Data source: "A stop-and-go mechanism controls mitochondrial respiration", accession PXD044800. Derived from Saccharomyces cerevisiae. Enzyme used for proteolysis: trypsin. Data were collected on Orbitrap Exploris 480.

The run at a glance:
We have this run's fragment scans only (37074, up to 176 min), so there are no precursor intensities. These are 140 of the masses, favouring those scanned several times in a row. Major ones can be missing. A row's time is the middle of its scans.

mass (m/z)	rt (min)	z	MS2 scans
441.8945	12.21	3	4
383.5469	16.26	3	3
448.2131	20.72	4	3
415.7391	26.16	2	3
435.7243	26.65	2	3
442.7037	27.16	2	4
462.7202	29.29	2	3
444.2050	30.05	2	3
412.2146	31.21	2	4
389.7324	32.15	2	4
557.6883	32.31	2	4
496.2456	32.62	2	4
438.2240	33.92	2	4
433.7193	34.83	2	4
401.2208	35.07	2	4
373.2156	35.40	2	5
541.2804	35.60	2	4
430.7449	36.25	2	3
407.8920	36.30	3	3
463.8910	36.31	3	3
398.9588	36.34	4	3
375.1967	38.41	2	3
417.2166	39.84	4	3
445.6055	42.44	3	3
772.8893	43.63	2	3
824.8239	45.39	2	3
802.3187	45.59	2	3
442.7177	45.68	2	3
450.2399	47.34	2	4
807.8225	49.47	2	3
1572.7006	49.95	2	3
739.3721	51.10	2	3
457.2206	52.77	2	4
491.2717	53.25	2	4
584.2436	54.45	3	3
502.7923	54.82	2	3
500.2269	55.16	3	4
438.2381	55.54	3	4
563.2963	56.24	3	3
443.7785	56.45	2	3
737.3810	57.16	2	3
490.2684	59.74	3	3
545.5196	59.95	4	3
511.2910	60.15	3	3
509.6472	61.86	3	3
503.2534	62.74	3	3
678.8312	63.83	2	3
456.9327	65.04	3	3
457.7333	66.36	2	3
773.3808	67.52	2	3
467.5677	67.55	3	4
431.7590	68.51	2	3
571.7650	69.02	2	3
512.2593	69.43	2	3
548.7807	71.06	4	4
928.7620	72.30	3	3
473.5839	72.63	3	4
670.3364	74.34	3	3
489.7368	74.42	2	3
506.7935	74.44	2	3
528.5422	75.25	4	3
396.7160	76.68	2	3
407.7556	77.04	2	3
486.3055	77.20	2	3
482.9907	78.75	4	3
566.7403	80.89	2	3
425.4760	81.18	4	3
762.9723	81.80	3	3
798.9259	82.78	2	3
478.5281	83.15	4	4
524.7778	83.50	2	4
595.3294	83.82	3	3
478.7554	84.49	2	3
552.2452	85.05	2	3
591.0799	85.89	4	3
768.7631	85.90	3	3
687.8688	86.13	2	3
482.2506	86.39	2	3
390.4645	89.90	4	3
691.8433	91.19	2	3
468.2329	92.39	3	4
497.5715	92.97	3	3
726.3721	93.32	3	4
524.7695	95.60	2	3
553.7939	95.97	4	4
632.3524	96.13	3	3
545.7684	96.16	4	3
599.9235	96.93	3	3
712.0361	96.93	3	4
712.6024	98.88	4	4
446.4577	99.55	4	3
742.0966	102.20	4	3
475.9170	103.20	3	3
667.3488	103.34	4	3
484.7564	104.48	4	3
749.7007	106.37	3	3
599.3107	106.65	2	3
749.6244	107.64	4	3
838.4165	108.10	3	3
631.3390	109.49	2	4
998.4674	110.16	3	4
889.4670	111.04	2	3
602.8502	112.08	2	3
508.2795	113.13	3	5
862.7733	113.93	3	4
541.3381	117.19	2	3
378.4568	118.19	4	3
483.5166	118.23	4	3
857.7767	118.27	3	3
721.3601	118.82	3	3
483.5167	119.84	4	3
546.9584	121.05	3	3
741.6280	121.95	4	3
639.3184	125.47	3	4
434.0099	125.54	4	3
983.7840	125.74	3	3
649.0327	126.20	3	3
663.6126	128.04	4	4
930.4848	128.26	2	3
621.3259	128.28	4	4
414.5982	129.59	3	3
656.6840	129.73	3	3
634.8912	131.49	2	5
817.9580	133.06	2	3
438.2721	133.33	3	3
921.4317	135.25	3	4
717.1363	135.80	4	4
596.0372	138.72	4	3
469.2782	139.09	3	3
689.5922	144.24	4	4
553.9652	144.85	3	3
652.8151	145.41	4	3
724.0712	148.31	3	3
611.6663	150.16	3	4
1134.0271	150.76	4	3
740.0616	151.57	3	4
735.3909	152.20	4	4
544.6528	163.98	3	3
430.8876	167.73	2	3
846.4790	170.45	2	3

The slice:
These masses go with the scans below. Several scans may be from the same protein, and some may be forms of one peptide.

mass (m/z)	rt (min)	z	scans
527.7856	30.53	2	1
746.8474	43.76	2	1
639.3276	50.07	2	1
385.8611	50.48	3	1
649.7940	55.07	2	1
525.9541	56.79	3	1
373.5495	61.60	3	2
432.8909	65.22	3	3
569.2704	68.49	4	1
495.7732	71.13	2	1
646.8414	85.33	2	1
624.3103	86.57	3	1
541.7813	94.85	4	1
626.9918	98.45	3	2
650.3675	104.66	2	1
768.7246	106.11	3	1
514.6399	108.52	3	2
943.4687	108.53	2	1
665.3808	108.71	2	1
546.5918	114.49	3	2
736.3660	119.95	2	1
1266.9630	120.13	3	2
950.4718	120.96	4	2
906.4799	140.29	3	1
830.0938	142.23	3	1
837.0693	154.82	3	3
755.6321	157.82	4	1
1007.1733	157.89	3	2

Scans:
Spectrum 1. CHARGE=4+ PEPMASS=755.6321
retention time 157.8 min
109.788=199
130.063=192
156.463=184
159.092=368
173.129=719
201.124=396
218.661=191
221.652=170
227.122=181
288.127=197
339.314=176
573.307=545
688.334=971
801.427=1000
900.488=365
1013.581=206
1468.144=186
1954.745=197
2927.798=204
Peak assignments: 573.307 y5, 688.334 y6, 801.427 y7, 900.488 y8, 1013.581 y9, 201.124 b2, 173.129 a2, 159.092 Imm-W
Shortlist:
- SIETGEGIDWATGEALAFGTLVLDGQNVR, 60%
Protein: 2-oxoglutarate dehydrogenase, mitochondrial (KGD1, P20967), if the peptide is right

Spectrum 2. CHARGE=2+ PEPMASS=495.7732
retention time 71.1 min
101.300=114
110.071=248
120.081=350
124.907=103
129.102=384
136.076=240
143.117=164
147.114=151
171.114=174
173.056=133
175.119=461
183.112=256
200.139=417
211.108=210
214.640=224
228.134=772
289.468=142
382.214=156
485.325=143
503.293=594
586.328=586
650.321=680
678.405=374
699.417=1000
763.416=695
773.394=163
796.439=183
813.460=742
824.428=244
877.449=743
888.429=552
Peak assignments: 175.119 y1, 503.293 y4, 650.321 y5, 763.416 y6, 382.214 y6++, 877.449 y7, 228.134 b2, 586.328 y5-CH4SO, 699.417 y6-CH4SO, 813.460 y7-CH4SO, 211.108 b2-NH3, 200.139 a2
Shortlist:
- INIM[Oxidation]TNLR, 99%
Protein: Ribosome assembly protein RSM22, mitochondrial (RSM22, P36056)

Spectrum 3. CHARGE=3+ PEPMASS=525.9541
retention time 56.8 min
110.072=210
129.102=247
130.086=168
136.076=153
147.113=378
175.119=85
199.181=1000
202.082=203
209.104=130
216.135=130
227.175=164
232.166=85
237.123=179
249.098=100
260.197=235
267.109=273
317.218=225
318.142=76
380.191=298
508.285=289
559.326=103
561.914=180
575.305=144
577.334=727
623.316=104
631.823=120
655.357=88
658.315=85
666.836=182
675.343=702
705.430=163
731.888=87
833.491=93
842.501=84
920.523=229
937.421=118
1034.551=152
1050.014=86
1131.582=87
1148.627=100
Peak assignments: 147.113 y1, 260.197 y2, 317.218 y3, 577.334 y5, 705.430 y6, 833.491 y7, 920.523 y8, 1034.551 y9, 631.823 y11++, 675.343 y12++, 731.888 y13++, 227.175 b2, 129.102 y1-H2O, 130.086 y1-NH3, 1131.582 y10-NH3, 623.316 y11-NH3++, 666.836 y12-NH3++, 199.181 a2, 202.082 internal SN, 318.142 internal PYG, 136.076 Imm-Y
Shortlist:
- LISNNNSQKPYGLK, 99%
Protein: Mitochondrial metal transporter 1 (MMT1, Q03218)

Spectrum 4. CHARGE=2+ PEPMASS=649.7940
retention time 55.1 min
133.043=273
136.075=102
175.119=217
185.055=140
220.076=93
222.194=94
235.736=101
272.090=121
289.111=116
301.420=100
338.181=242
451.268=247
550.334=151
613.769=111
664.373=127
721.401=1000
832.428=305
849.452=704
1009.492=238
Peak assignments: 175.119 y1, 338.181 y2, 451.268 y3, 550.334 y4, 664.373 y5, 721.401 y6, 849.452 y7, 1009.492 y8, 832.428 y7-NH3, 185.055 b2-H2O, 272.090 b3-H2O, 133.043 Imm-C(cam), 136.075 Imm-Y
Shortlist:
- DSSC[Carbamidomethyl]QGNVIYR, 99%
Protein: Nucleoporin POM152 (POM152, P39685)

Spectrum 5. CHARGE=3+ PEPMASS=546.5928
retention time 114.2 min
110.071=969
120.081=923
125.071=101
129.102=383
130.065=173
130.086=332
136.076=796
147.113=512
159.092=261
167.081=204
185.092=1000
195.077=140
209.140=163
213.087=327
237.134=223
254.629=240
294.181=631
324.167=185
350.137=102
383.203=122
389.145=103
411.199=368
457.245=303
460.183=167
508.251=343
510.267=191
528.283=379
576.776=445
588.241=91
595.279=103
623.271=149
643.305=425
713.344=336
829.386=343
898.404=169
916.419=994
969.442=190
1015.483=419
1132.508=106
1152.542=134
Peak assignments: 147.113 y1, 294.181 y2, 457.245 y3, 528.283 y4, 643.305 y5, 829.386 y6, 916.419 y7, 1015.483 y8, 508.251 y8++, 1152.542 y9, 576.776 y9++, 713.344 y12++, 213.087 b2, 623.271 b6, 129.102 y1-H2O, 130.086 y1-NH3, 510.267 y4-H2O, 898.404 y7-H2O, 195.077 b2-H2O, 185.092 a2, 595.279 a6, 209.140 internal VH-CO, 237.134 internal VH, 324.167 internal SVH, 350.137 internal DAY, 389.145 internal SWD, 411.199 internal SSVH, 460.183 internal SWDA, 110.071 Imm-H, 120.081 Imm-F, 136.076 Imm-Y, 159.092 Imm-W
Shortlist:
- DPSSVHVSWDAYFK, 99%
Protein: 2-oxoglutarate dehydrogenase, mitochondrial (KGD1, P20967)

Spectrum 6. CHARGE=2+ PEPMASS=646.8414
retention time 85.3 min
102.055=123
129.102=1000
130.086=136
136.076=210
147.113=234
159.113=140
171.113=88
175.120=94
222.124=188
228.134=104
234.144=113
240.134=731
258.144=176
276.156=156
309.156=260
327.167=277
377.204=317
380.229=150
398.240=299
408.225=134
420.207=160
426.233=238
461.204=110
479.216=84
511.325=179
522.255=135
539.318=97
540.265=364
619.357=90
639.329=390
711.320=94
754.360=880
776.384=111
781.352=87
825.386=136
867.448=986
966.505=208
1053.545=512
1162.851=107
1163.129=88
Peak assignments: 147.113 y1, 276.156 y2, 377.204 y3, 540.265 y4, 639.329 y5, 754.360 y6, 867.448 y7, 966.505 y8, 1053.545 y9, 240.134 b2, 327.167 b3, 426.233 b4, 539.318 b5, 129.102 y1-H2O, 130.086 y1-NH3, 258.144 y2-H2O, 522.255 y4-H2O, 222.124 b2-H2O, 309.156 b3-H2O, 408.225 b4-H2O, 398.240 a4, 511.325 a5, 479.216 internal DVYT, 102.055 Imm-E, 136.076 Imm-Y
Shortlist:
- [Gln->pyro-Glu]-QKSVIDVYTEK, 99%
Protein: 2-oxoglutarate dehydrogenase, mitochondrial (KGD1, P20967)

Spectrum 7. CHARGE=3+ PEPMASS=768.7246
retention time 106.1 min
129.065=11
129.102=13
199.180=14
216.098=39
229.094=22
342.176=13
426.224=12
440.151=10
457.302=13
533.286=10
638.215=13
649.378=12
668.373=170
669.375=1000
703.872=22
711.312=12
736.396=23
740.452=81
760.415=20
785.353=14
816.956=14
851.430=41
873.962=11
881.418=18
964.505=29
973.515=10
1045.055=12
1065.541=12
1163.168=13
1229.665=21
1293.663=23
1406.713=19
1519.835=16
Peak assignments: 649.378 y5, 736.396 y6, 851.430 y7, 426.224 y7++, 964.505 y8, 1065.541 y9, 533.286 y9++, 1293.663 y11, 1406.713 y12, 703.872 y12++, 1519.835 y13, 760.415 y13++, 816.956 y14++, 873.962 y15++, 1045.055 y18++, 216.098 b2, 785.353 b7, 129.102 y1-H2O, 881.418 b8-NH3
Shortlist:
- TNNNNNIIINNTLDSLM[Oxidation]NKK, 99%
Protein: Small ribosomal subunit protein uS3m (VAR1, P02381)

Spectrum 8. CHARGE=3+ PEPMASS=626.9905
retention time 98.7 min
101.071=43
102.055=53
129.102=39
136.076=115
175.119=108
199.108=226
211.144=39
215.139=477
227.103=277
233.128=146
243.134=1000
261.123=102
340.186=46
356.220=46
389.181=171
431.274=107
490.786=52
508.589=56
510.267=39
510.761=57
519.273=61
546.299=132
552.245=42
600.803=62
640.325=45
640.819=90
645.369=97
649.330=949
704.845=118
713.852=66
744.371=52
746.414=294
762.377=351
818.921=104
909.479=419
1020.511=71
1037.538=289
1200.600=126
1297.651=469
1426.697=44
Peak assignments: 175.119 y1, 431.274 y3, 546.299 y4, 645.369 y5, 746.414 y6, 909.479 y7, 1037.538 y8, 519.273 y8++, 1200.600 y9, 600.803 y9++, 1297.651 y10, 649.330 y10++, 1426.697 y11, 713.852 y11++, 762.377 y12++, 508.589 y12+++, 818.921 y13++, 243.134 b2, 356.220 b3, 1020.511 y8-NH3, 510.267 y8-H2O++, 510.761 y8-NH3++, 640.325 y10-H2O++, 640.819 y10-NH3++, 704.845 y11-H2O++, 215.139 a2, 199.108 internal PE-CO, 211.144 internal IP, 227.103 internal PE, 233.128 internal PY-CO, 261.123 internal PY, 340.186 internal EIP, 389.181 internal PYQ, 552.245 internal PYQY, 101.071 Imm-Q, 102.055 Imm-E, 136.076 Imm-Y
Shortlist:
- IEIPEPYQYTVDQKR, 99%
Protein: 2-oxoglutarate dehydrogenase, mitochondrial (KGD1, P20967)

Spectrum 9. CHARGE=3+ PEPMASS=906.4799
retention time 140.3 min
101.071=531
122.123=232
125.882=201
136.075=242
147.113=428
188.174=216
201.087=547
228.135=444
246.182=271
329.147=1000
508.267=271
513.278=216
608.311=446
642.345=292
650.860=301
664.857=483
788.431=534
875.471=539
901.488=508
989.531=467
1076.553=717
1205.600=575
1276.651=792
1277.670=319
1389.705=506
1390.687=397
Peak assignments: 147.113 y1, 246.182 y2, 875.471 y8, 989.531 y9, 1076.553 y10, 1205.600 y11, 1276.651 y12, 1389.705 y13, 901.488 y16++, 201.087 b2, 329.147 b3, 608.311 b10++, 664.857 b11++, 228.135 internal QV, 513.278 internal NVK[Carbamidomethyl]N, 101.071 Imm-Q
Shortlist:
- AEQVFQNVK[Carbamidomethyl]NILAESNSSLDNIVK, 40%
Protein: Protein MMF1, mitochondrial (MMF1, P40185), if the peptide is right

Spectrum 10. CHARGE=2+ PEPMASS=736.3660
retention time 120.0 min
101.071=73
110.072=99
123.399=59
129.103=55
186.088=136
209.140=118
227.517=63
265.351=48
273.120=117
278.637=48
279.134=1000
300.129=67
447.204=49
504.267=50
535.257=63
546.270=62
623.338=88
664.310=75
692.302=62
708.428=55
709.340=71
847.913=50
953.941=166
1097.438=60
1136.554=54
Peak assignments: 279.134 y2, 186.088 b2, 300.129 b3, 447.204 b4, 546.270 b5, 709.340 b6, 692.302 b6-NH3, 273.120 internal SGQ, 101.071 Imm-Q
Shortlist:
- ANNFVYVSGQIPY, 99%
Protein: Protein MMF1, mitochondrial (MMF1, P40185)

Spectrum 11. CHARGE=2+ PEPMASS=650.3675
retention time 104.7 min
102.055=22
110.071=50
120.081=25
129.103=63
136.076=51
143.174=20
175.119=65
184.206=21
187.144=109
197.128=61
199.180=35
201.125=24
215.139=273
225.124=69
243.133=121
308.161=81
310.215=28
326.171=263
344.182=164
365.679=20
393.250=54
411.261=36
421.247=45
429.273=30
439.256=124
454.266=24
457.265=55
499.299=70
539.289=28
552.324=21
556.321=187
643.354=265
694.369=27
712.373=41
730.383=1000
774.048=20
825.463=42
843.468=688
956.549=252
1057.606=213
Peak assignments: 175.119 y1, 499.299 y4, 556.321 y5, 643.354 y6, 730.383 y7, 843.468 y8, 956.549 y9, 1057.606 y10, 243.133 b2, 344.182 b3, 457.265 b4, 539.289 y5-NH3, 712.373 y7-H2O, 825.463 y8-H2O, 225.124 b2-H2O, 326.171 b3-H2O, 439.256 b4-H2O, 102.055 a1, 215.139 a2, 429.273 a4, 201.125 internal LS
Shortlist:
- ELTLLSSGPNLR, 99%
Protein: Mitochondrial metal transporter 1 (MMT1, Q03218)

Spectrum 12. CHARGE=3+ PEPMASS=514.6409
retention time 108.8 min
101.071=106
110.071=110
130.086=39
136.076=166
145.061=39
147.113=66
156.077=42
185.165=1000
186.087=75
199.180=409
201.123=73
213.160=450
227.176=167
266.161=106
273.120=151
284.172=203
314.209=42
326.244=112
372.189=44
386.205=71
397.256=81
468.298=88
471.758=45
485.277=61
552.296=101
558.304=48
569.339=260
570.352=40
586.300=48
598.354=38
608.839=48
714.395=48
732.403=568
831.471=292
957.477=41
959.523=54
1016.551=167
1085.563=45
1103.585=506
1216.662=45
Peak assignments: 147.113 y1, 284.172 y2, 397.256 y3, 468.298 y4, 569.339 y5, 732.403 y6, 831.471 y7, 959.523 y8, 1016.551 y9, 1103.585 y10, 552.296 y10++, 1216.662 y11, 608.839 y11++, 213.160 b2, 326.244 b3, 130.086 y1-NH3, 266.161 y2-H2O, 714.395 y6-H2O, 471.758 y8-NH3++, 1085.563 y10-H2O, 185.165 a2, 145.061 internal SG, 186.087 internal GQ, 199.180 internal LL-CO, 201.123 internal LS, 227.176 internal LL, 273.120 internal SGQ, 314.209 internal LLS, 372.189 internal SGQV, 386.205 internal LSGQ, 101.071 Imm-Q, 110.071 Imm-H, 136.076 Imm-Y
Shortlist:
- LVLLSGQVYTALHK, 99%
Protein: 2-oxoglutarate dehydrogenase, mitochondrial (KGD1, P20967)

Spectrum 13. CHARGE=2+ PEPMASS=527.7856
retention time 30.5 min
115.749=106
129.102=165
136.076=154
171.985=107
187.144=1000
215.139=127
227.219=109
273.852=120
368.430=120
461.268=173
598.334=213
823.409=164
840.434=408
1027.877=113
Peak assignments: 461.268 y4, 598.334 y5, 840.434 y7, 215.139 b2, 129.102 y1-H2O, 823.409 y7-NH3, 187.144 a2
Shortlist:
- TINQHSLNK, 90%
Protein: Small ribosomal subunit protein uS3m (VAR1, P02381)

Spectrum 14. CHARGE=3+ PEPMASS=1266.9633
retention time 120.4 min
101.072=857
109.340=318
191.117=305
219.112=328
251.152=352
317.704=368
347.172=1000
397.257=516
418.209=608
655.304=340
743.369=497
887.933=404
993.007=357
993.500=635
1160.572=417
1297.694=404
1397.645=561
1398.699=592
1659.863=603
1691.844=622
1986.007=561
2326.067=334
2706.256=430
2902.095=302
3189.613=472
Peak assignments: 397.257 y3, 1297.694 y12, 887.933 y17++, 993.007 y19++, 219.112 b2, 347.172 b3, 418.209 b4, 1160.572 b11, 191.117 a2, 251.152 internal IH, 101.072 Imm-Q, 993.500 y19++ iso1
Shortlist:
- AFQAPPSISNFPQGTEAAPLGTAM[Oxidation]TGSVDENVSIHLK, 90%
Protein: 2-oxoglutarate dehydrogenase, mitochondrial (KGD1, P20967)

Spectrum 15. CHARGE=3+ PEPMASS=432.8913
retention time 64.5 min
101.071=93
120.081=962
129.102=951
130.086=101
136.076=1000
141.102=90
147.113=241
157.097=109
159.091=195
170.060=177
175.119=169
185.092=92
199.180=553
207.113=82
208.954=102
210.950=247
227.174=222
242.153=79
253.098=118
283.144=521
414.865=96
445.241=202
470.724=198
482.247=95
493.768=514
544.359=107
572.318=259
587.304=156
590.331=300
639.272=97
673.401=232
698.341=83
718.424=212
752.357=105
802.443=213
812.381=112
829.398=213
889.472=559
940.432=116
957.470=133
Peak assignments: 175.119 y1, 544.359 y4, 673.401 y5, 802.443 y6, 889.472 y7, 445.241 y7++, 493.768 y8++, 283.144 a2, 157.097 internal PS-CO, 185.092 internal PS, 242.153 internal LQ, 101.071 Imm-Q, 120.081 Imm-F, 136.076 Imm-Y
Shortlist:
- YFPSEEKLQR, 99%
Protein: 2-oxoglutarate dehydrogenase, mitochondrial (KGD1, P20967)

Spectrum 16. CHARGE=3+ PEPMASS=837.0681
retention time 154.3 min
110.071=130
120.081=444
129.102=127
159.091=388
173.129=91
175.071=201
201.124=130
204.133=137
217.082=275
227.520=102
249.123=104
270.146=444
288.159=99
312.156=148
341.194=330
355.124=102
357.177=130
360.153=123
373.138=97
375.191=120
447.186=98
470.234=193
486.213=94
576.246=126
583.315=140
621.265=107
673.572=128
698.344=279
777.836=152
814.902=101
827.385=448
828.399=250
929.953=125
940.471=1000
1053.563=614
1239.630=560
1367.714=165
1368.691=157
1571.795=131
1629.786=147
Peak assignments: 204.133 y2, 341.194 y3, 470.234 y4, 583.315 y5, 698.344 y6, 827.385 y7, 940.471 y8, 1053.563 y9, 1239.630 y10, 1367.714 y11, 1571.795 y13, 814.902 y14++, 929.953 y16++, 175.071 b2, 288.159 b3, 375.191 b4, 129.102 y1-H2O, 270.146 b3-H2O, 357.177 b4-H2O, 486.213 b5-H2O, 173.129 internal SL-CO, 201.124 internal SL, 217.082 internal SE, 249.123 internal FT, 110.071 Imm-H, 120.081 Imm-F, 159.091 Imm-W
Shortlist:
- SSLSEFTEGGFQWIIEDIEHGK, 99%
Protein: 2-oxoglutarate dehydrogenase, mitochondrial (KGD1, P20967)

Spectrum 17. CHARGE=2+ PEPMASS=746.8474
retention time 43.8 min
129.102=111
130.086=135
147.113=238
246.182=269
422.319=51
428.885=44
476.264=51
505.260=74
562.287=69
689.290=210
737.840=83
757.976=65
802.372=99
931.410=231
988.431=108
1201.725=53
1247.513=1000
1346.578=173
Peak assignments: 147.113 y1, 246.182 y2, 505.260 y5, 562.287 y6, 689.290 b7, 802.372 b8, 931.410 b9, 988.431 b10, 1247.513 b13, 1346.578 b14, 129.102 y1-H2O, 130.086 y1-NH3, 737.840 parent-H2O++
Shortlist:
- GSSARDDIEGSGDVK, 90%
Protein: 2-oxoglutarate dehydrogenase, mitochondrial (KGD1, P20967)

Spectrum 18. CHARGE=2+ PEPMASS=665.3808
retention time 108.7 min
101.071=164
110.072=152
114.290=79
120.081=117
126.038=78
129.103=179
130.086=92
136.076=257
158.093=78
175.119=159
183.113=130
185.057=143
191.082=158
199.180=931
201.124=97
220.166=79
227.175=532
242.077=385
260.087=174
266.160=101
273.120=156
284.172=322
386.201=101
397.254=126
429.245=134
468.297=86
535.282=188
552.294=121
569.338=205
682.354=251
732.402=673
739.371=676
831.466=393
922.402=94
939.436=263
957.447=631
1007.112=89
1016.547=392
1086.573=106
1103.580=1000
Relative to scan 12, this peptide measures about 212.15 Da lighter. Recurring here: scan 12's y3, y4, y5, y6, y7, y9, y10 and y10++.
Peak assignments: 284.172 y2, 397.254 y3, 468.297 y4, 569.338 y5, 732.402 y6, 831.466 y7, 1016.547 y9, 1103.580 y10, 552.294 y10++, 227.175 b2, 129.103 y1-H2O, 130.086 y1-NH3, 266.160 y2-H2O, 199.180 a2, 183.113 internal LS-H2O, 201.124 internal LS, 273.120 internal SGQ, 386.201 internal LSGQ, 101.071 Imm-Q, 110.072 Imm-H, 136.076 Imm-Y
Shortlist:
- LLSGQVYTALHK, 99%
Protein: 2-oxoglutarate dehydrogenase, mitochondrial (KGD1, P20967)

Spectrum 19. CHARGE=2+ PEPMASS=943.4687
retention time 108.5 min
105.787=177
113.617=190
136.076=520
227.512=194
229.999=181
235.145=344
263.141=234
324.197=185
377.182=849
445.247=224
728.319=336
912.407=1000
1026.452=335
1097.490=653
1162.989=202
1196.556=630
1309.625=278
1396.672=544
Peak assignments: 728.319 y6, 912.407 y8, 1026.452 y9, 1097.490 y10, 1196.556 y11, 1396.672 y13, 263.141 b2, 377.182 b3, 235.145 a2, 136.076 Imm-Y
Shortlist:
- YVNLSLVANPSHLESQD, 99%
Protein: 2-oxoglutarate dehydrogenase, mitochondrial (KGD1, P20967)

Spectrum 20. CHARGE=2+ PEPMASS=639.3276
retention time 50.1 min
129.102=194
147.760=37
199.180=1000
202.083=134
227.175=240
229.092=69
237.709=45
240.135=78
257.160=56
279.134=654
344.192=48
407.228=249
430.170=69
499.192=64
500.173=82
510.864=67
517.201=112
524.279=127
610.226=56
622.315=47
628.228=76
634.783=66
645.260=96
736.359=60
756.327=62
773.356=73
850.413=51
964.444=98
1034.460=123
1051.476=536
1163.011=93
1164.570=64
Relative to scan 3, this peptide measures about 298.20 Da lighter. Shared peaks include that scan's b2. Shifted by that mass: that scan's y5 to 279.134 (y2 here), y6 to 407.228 (y3 here), y8 to 622.315 (y5 here), y9 to 736.359 (y6 here).
Peak assignments: 279.134 y2, 407.228 y3, 622.315 y5, 736.359 y6, 964.444 y8, 1051.476 y9, 1164.570 y10, 227.175 b2, 1034.460 y9-NH3, 524.279 b5-H2O, 199.180 a2, 202.083 internal SN, 229.092 internal NN, 257.160 internal QK, 344.192 internal SQK, 430.170 internal SNNN
Shortlist:
- LISNNNSQKPY, 99%
Protein: Mitochondrial metal transporter 1 (MMT1, Q03218)

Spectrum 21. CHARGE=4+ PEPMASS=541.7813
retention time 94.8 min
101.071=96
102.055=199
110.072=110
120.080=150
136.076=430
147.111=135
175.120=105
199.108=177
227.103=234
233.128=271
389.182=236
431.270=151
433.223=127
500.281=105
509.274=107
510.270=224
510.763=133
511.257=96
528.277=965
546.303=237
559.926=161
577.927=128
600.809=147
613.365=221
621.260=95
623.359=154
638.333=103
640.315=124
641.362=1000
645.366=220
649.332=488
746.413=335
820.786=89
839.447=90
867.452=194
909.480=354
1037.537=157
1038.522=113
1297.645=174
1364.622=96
Against scan 8, the neutral mass is about 285.15 Da heavier. The peaks in common include scan 8's y4, y5, y6, y7, y8, y9++, y10 and y10++. Moved by the same mass: scan 8's b2 to 528.277 (b4 here), b3 to 641.362 (b5 here).
Peak assignments: 175.120 y1, 431.270 y3, 546.303 y4, 645.366 y5, 746.413 y6, 909.480 y7, 1037.537 y8, 600.809 y9++, 1297.645 y10, 649.332 y10++, 433.223 y10+++, 528.277 b4, 641.362 b5, 867.452 b7, 510.763 y8-NH3++, 640.315 y10-H2O++, 510.270 b4-H2O, 511.257 b4-NH3, 623.359 b5-H2O, 102.055 a1, 500.281 a4, 613.365 a5, 199.108 internal PE-CO, 227.103 internal PE, 389.182 internal PYQ, 101.071 Imm-Q, 136.076 Imm-Y
Shortlist:
- ERIEIPEPYQYTVDQKR, 99%
Protein: 2-oxoglutarate dehydrogenase, mitochondrial (KGD1, P20967)

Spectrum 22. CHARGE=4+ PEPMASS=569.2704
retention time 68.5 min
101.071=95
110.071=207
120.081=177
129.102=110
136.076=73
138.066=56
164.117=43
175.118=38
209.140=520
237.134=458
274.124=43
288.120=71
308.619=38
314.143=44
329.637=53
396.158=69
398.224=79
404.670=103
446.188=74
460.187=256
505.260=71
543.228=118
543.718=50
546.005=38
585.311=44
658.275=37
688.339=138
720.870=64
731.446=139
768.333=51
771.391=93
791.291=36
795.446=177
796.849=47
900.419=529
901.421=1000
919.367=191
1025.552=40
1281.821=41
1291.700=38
Peak assignments: 585.311 y4, 795.446 y6, 398.224 y6++, 446.188 b4, 288.120 b5++, 396.158 b7++, 919.367 b8, 460.187 b8++, 129.102 y1-H2O, 731.446 y6-CH4SO, 1291.700 y11-CH4SO, 658.275 b6-H2O, 329.637 b6-H2O++, 543.228 b10-H2O++, 543.718 b10-NH3++, 101.071 Imm-Q, 110.071 Imm-H, 120.081 Imm-F, 136.076 Imm-Y
Shortlist:
- HGHNETDQPSFTQPLM[Oxidation]YKK, 90%
Protein: 2-oxoglutarate dehydrogenase, mitochondrial (KGD1, P20967)

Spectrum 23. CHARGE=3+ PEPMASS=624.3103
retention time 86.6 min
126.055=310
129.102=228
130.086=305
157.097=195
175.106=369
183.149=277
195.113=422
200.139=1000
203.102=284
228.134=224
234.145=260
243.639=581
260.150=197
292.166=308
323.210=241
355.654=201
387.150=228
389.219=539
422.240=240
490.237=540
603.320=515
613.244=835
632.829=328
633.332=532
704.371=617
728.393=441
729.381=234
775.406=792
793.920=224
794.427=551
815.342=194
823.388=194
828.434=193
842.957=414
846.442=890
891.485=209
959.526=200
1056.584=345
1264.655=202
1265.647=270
Peak assignments: 490.237 y4, 603.320 y5, 704.371 y6, 775.406 y7, 846.442 y8, 959.526 y9, 1056.584 y10, 203.102 b2, 815.342 b8, 828.434 y8-H2O, 1264.655 y12-H2O, 1265.647 y12-NH3, 633.332 y12-NH3++, 175.106 a2, 200.139 internal LN-CO, 228.134 internal LN, 387.150 internal PSDS, 613.244 internal PSDSPE
Shortlist:
- TTPSDSPEPLAATLNSNR, 90%
Protein: Pentamidine resistance factor, mitochondrial (PNT1, P38969)

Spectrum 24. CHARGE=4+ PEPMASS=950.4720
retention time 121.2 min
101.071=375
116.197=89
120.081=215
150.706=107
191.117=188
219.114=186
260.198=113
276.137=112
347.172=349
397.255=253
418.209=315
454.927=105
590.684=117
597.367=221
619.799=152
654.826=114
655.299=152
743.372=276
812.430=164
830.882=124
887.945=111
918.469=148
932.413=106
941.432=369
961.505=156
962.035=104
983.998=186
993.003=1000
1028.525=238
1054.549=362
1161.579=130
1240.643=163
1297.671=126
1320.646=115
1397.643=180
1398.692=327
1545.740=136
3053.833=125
Same neutral mass as scan 14, at another charge. Recurring here: scan 14's b2, b3, b4, y3, y12, y17++ and y19++.
Peak assignments: 260.198 y2, 397.255 y3, 597.367 y5, 1054.549 y9, 1240.643 y11, 1297.671 y12, 1545.740 y14, 887.945 y17++, 993.003 y19++, 1028.525 y20++, 219.114 b2, 347.172 b3, 418.209 b4, 812.430 b8, 983.998 y19-H2O++, 191.117 a2, 276.137 internal FQ, 101.071 Imm-Q, 120.081 Imm-F
Shortlist:
- AFQAPPSISNFPQGTEAAPLGTAM[Oxidation]TGSVDENVSIHLK, 90%
Protein: 2-oxoglutarate dehydrogenase, mitochondrial (KGD1, P20967)

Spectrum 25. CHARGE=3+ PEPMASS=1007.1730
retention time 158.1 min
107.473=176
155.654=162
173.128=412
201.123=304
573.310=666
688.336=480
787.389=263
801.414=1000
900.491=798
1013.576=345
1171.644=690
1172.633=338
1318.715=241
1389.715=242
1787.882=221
Peak assignments: 573.310 y5, 688.336 y6, 801.414 y7, 900.491 y8, 1013.576 y9, 1171.644 y11, 1318.715 y12, 201.123 b2, 787.389 b8, 173.128 a2
Shortlist:
- SIETGEGIDWATGEALAFGTLVLDGQNVR, 90%
Protein: 2-oxoglutarate dehydrogenase, mitochondrial (KGD1, P20967)

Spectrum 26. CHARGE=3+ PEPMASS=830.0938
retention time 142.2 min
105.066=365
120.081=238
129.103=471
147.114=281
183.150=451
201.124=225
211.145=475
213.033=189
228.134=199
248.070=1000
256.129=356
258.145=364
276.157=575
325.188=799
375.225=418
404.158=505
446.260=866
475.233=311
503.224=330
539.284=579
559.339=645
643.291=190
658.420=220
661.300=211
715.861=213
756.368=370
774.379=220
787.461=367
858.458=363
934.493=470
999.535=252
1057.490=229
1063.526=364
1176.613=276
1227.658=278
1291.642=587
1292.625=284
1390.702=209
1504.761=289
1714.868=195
Peak assignments: 147.114 y1, 276.157 y2, 375.225 y3, 446.260 y4, 559.339 y5, 658.420 y6, 787.461 y7, 934.493 y8, 1063.526 y9, 1176.613 y10, 1291.642 y11, 1390.702 y12, 1504.761 y13, 1714.868 y15, 248.070 b2, 404.158 b4, 503.224 b5, 661.300 b7, 774.379 b8, 129.103 y1-H2O, 258.145 y2-H2O, 999.535 y9-CH4SO, 643.291 b7-H2O, 756.368 b8-H2O, 475.233 a5, 183.150 internal LP-CO, 201.124 internal SL, 211.145 internal LP, 228.134 internal LN, 325.188 internal PLN, 539.284 internal PLNVD
Shortlist:
- SC[Carbamidomethyl]VGVASLPLNVDLEM[Oxidation]EVIAVEK, 99%
Protein: Protein MMF1, mitochondrial (MMF1, P40185)

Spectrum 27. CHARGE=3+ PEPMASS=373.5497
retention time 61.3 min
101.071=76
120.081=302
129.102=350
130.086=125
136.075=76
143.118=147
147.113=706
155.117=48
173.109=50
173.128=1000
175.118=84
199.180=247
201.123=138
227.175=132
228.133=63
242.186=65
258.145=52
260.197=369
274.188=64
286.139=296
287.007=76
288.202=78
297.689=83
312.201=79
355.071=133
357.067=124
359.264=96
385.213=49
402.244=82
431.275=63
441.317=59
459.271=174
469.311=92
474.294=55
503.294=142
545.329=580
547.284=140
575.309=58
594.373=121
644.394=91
Peak assignments: none
Shortlist: not identified

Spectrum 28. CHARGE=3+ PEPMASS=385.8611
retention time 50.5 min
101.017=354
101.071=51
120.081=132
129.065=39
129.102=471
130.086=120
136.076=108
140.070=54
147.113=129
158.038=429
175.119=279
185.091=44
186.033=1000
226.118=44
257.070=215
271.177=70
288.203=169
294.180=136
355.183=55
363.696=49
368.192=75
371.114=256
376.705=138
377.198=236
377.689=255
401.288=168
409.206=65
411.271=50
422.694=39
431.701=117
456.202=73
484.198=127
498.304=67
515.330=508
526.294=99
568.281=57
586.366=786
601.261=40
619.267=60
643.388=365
Peak assignments: none
Shortlist: no confident match

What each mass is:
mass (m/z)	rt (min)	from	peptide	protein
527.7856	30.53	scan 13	TINQHSLNK	VAR1
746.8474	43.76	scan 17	GSSARDDIEGSGDVK	KGD1
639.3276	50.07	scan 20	LISNNNSQKPY	MMT1
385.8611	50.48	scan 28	unknown	-
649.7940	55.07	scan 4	DSSC[Carbamidomethyl]QGNVIYR	POM152
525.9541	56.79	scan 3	LISNNNSQKPYGLK	MMT1
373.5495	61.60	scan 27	unknown	-
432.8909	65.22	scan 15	YFPSEEKLQR	KGD1
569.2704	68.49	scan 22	HGHNETDQPSFTQPLM[Oxidation]YKK	KGD1
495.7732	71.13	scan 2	INIM[Oxidation]TNLR	RSM22
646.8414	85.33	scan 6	[Gln->pyro-Glu]-QKSVIDVYTEK	KGD1
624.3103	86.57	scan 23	TTPSDSPEPLAATLNSNR	PNT1
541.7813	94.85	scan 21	ERIEIPEPYQYTVDQKR	KGD1
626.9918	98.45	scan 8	IEIPEPYQYTVDQKR	KGD1
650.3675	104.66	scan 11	ELTLLSSGPNLR	MMT1
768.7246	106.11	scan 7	TNNNNNIIINNTLDSLM[Oxidation]NKK	VAR1
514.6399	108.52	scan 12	LVLLSGQVYTALHK	KGD1
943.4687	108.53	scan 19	YVNLSLVANPSHLESQD	KGD1
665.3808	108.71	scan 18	LLSGQVYTALHK	KGD1
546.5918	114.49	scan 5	DPSSVHVSWDAYFK	KGD1
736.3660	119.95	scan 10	ANNFVYVSGQIPY	MMF1
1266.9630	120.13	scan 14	AFQAPPSISNFPQGTEAAPLGTAM[Oxidation]TGSVDENVSIHLK	KGD1
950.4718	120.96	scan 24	AFQAPPSISNFPQGTEAAPLGTAM[Oxidation]TGSVDENVSIHLK	KGD1
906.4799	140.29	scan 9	AEQVFQNVK[Carbamidomethyl]NILAESNSSLDNIVK (only a guess)	MMF1, if the peptide is right
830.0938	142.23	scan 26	SC[Carbamidomethyl]VGVASLPLNVDLEM[Oxidation]EVIAVEK	MMF1
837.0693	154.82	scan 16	SSLSEFTEGGFQWIIEDIEHGK	KGD1
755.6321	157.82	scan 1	SIETGEGIDWATGEALAFGTLVLDGQNVR (uncertain)	KGD1, if the peptide is right
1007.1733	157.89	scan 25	SIETGEGIDWATGEALAFGTLVLDGQNVR	KGD1

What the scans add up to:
- Scans 3, 11 and 20: 3 peptides of Mitochondrial metal transporter 1 (MMT1, Q03218). These scans cover residues 406-431 of its 510 residues.
- Scans 5, 6, 8, 12, 14, 15, 16, 17, 18, 19, 21, 22, 24 and 25: 13 peptides of 2-oxoglutarate dehydrogenase, mitochondrial (KGD1, P20967). These scans cover residues 63-76, 88-124, 230-246, 329-343, 359-375, 506-524, 528-538, 639-667, 802-811, 861-882 and 893-906 of its 1014 residues. Scan 1 may belong here too.
- Scans 7 and 13: 2 peptides of Small ribosomal subunit protein uS3m (VAR1, P02381). These scans cover residues 16-35 and 140-148 of its 398 residues.
- Scans 10 and 26: 2 peptides of Protein MMF1, mitochondrial (MMF1, P40185). These scans cover residues 42-54 and 122-144 of its 145 residues. Scan 9 may belong here too.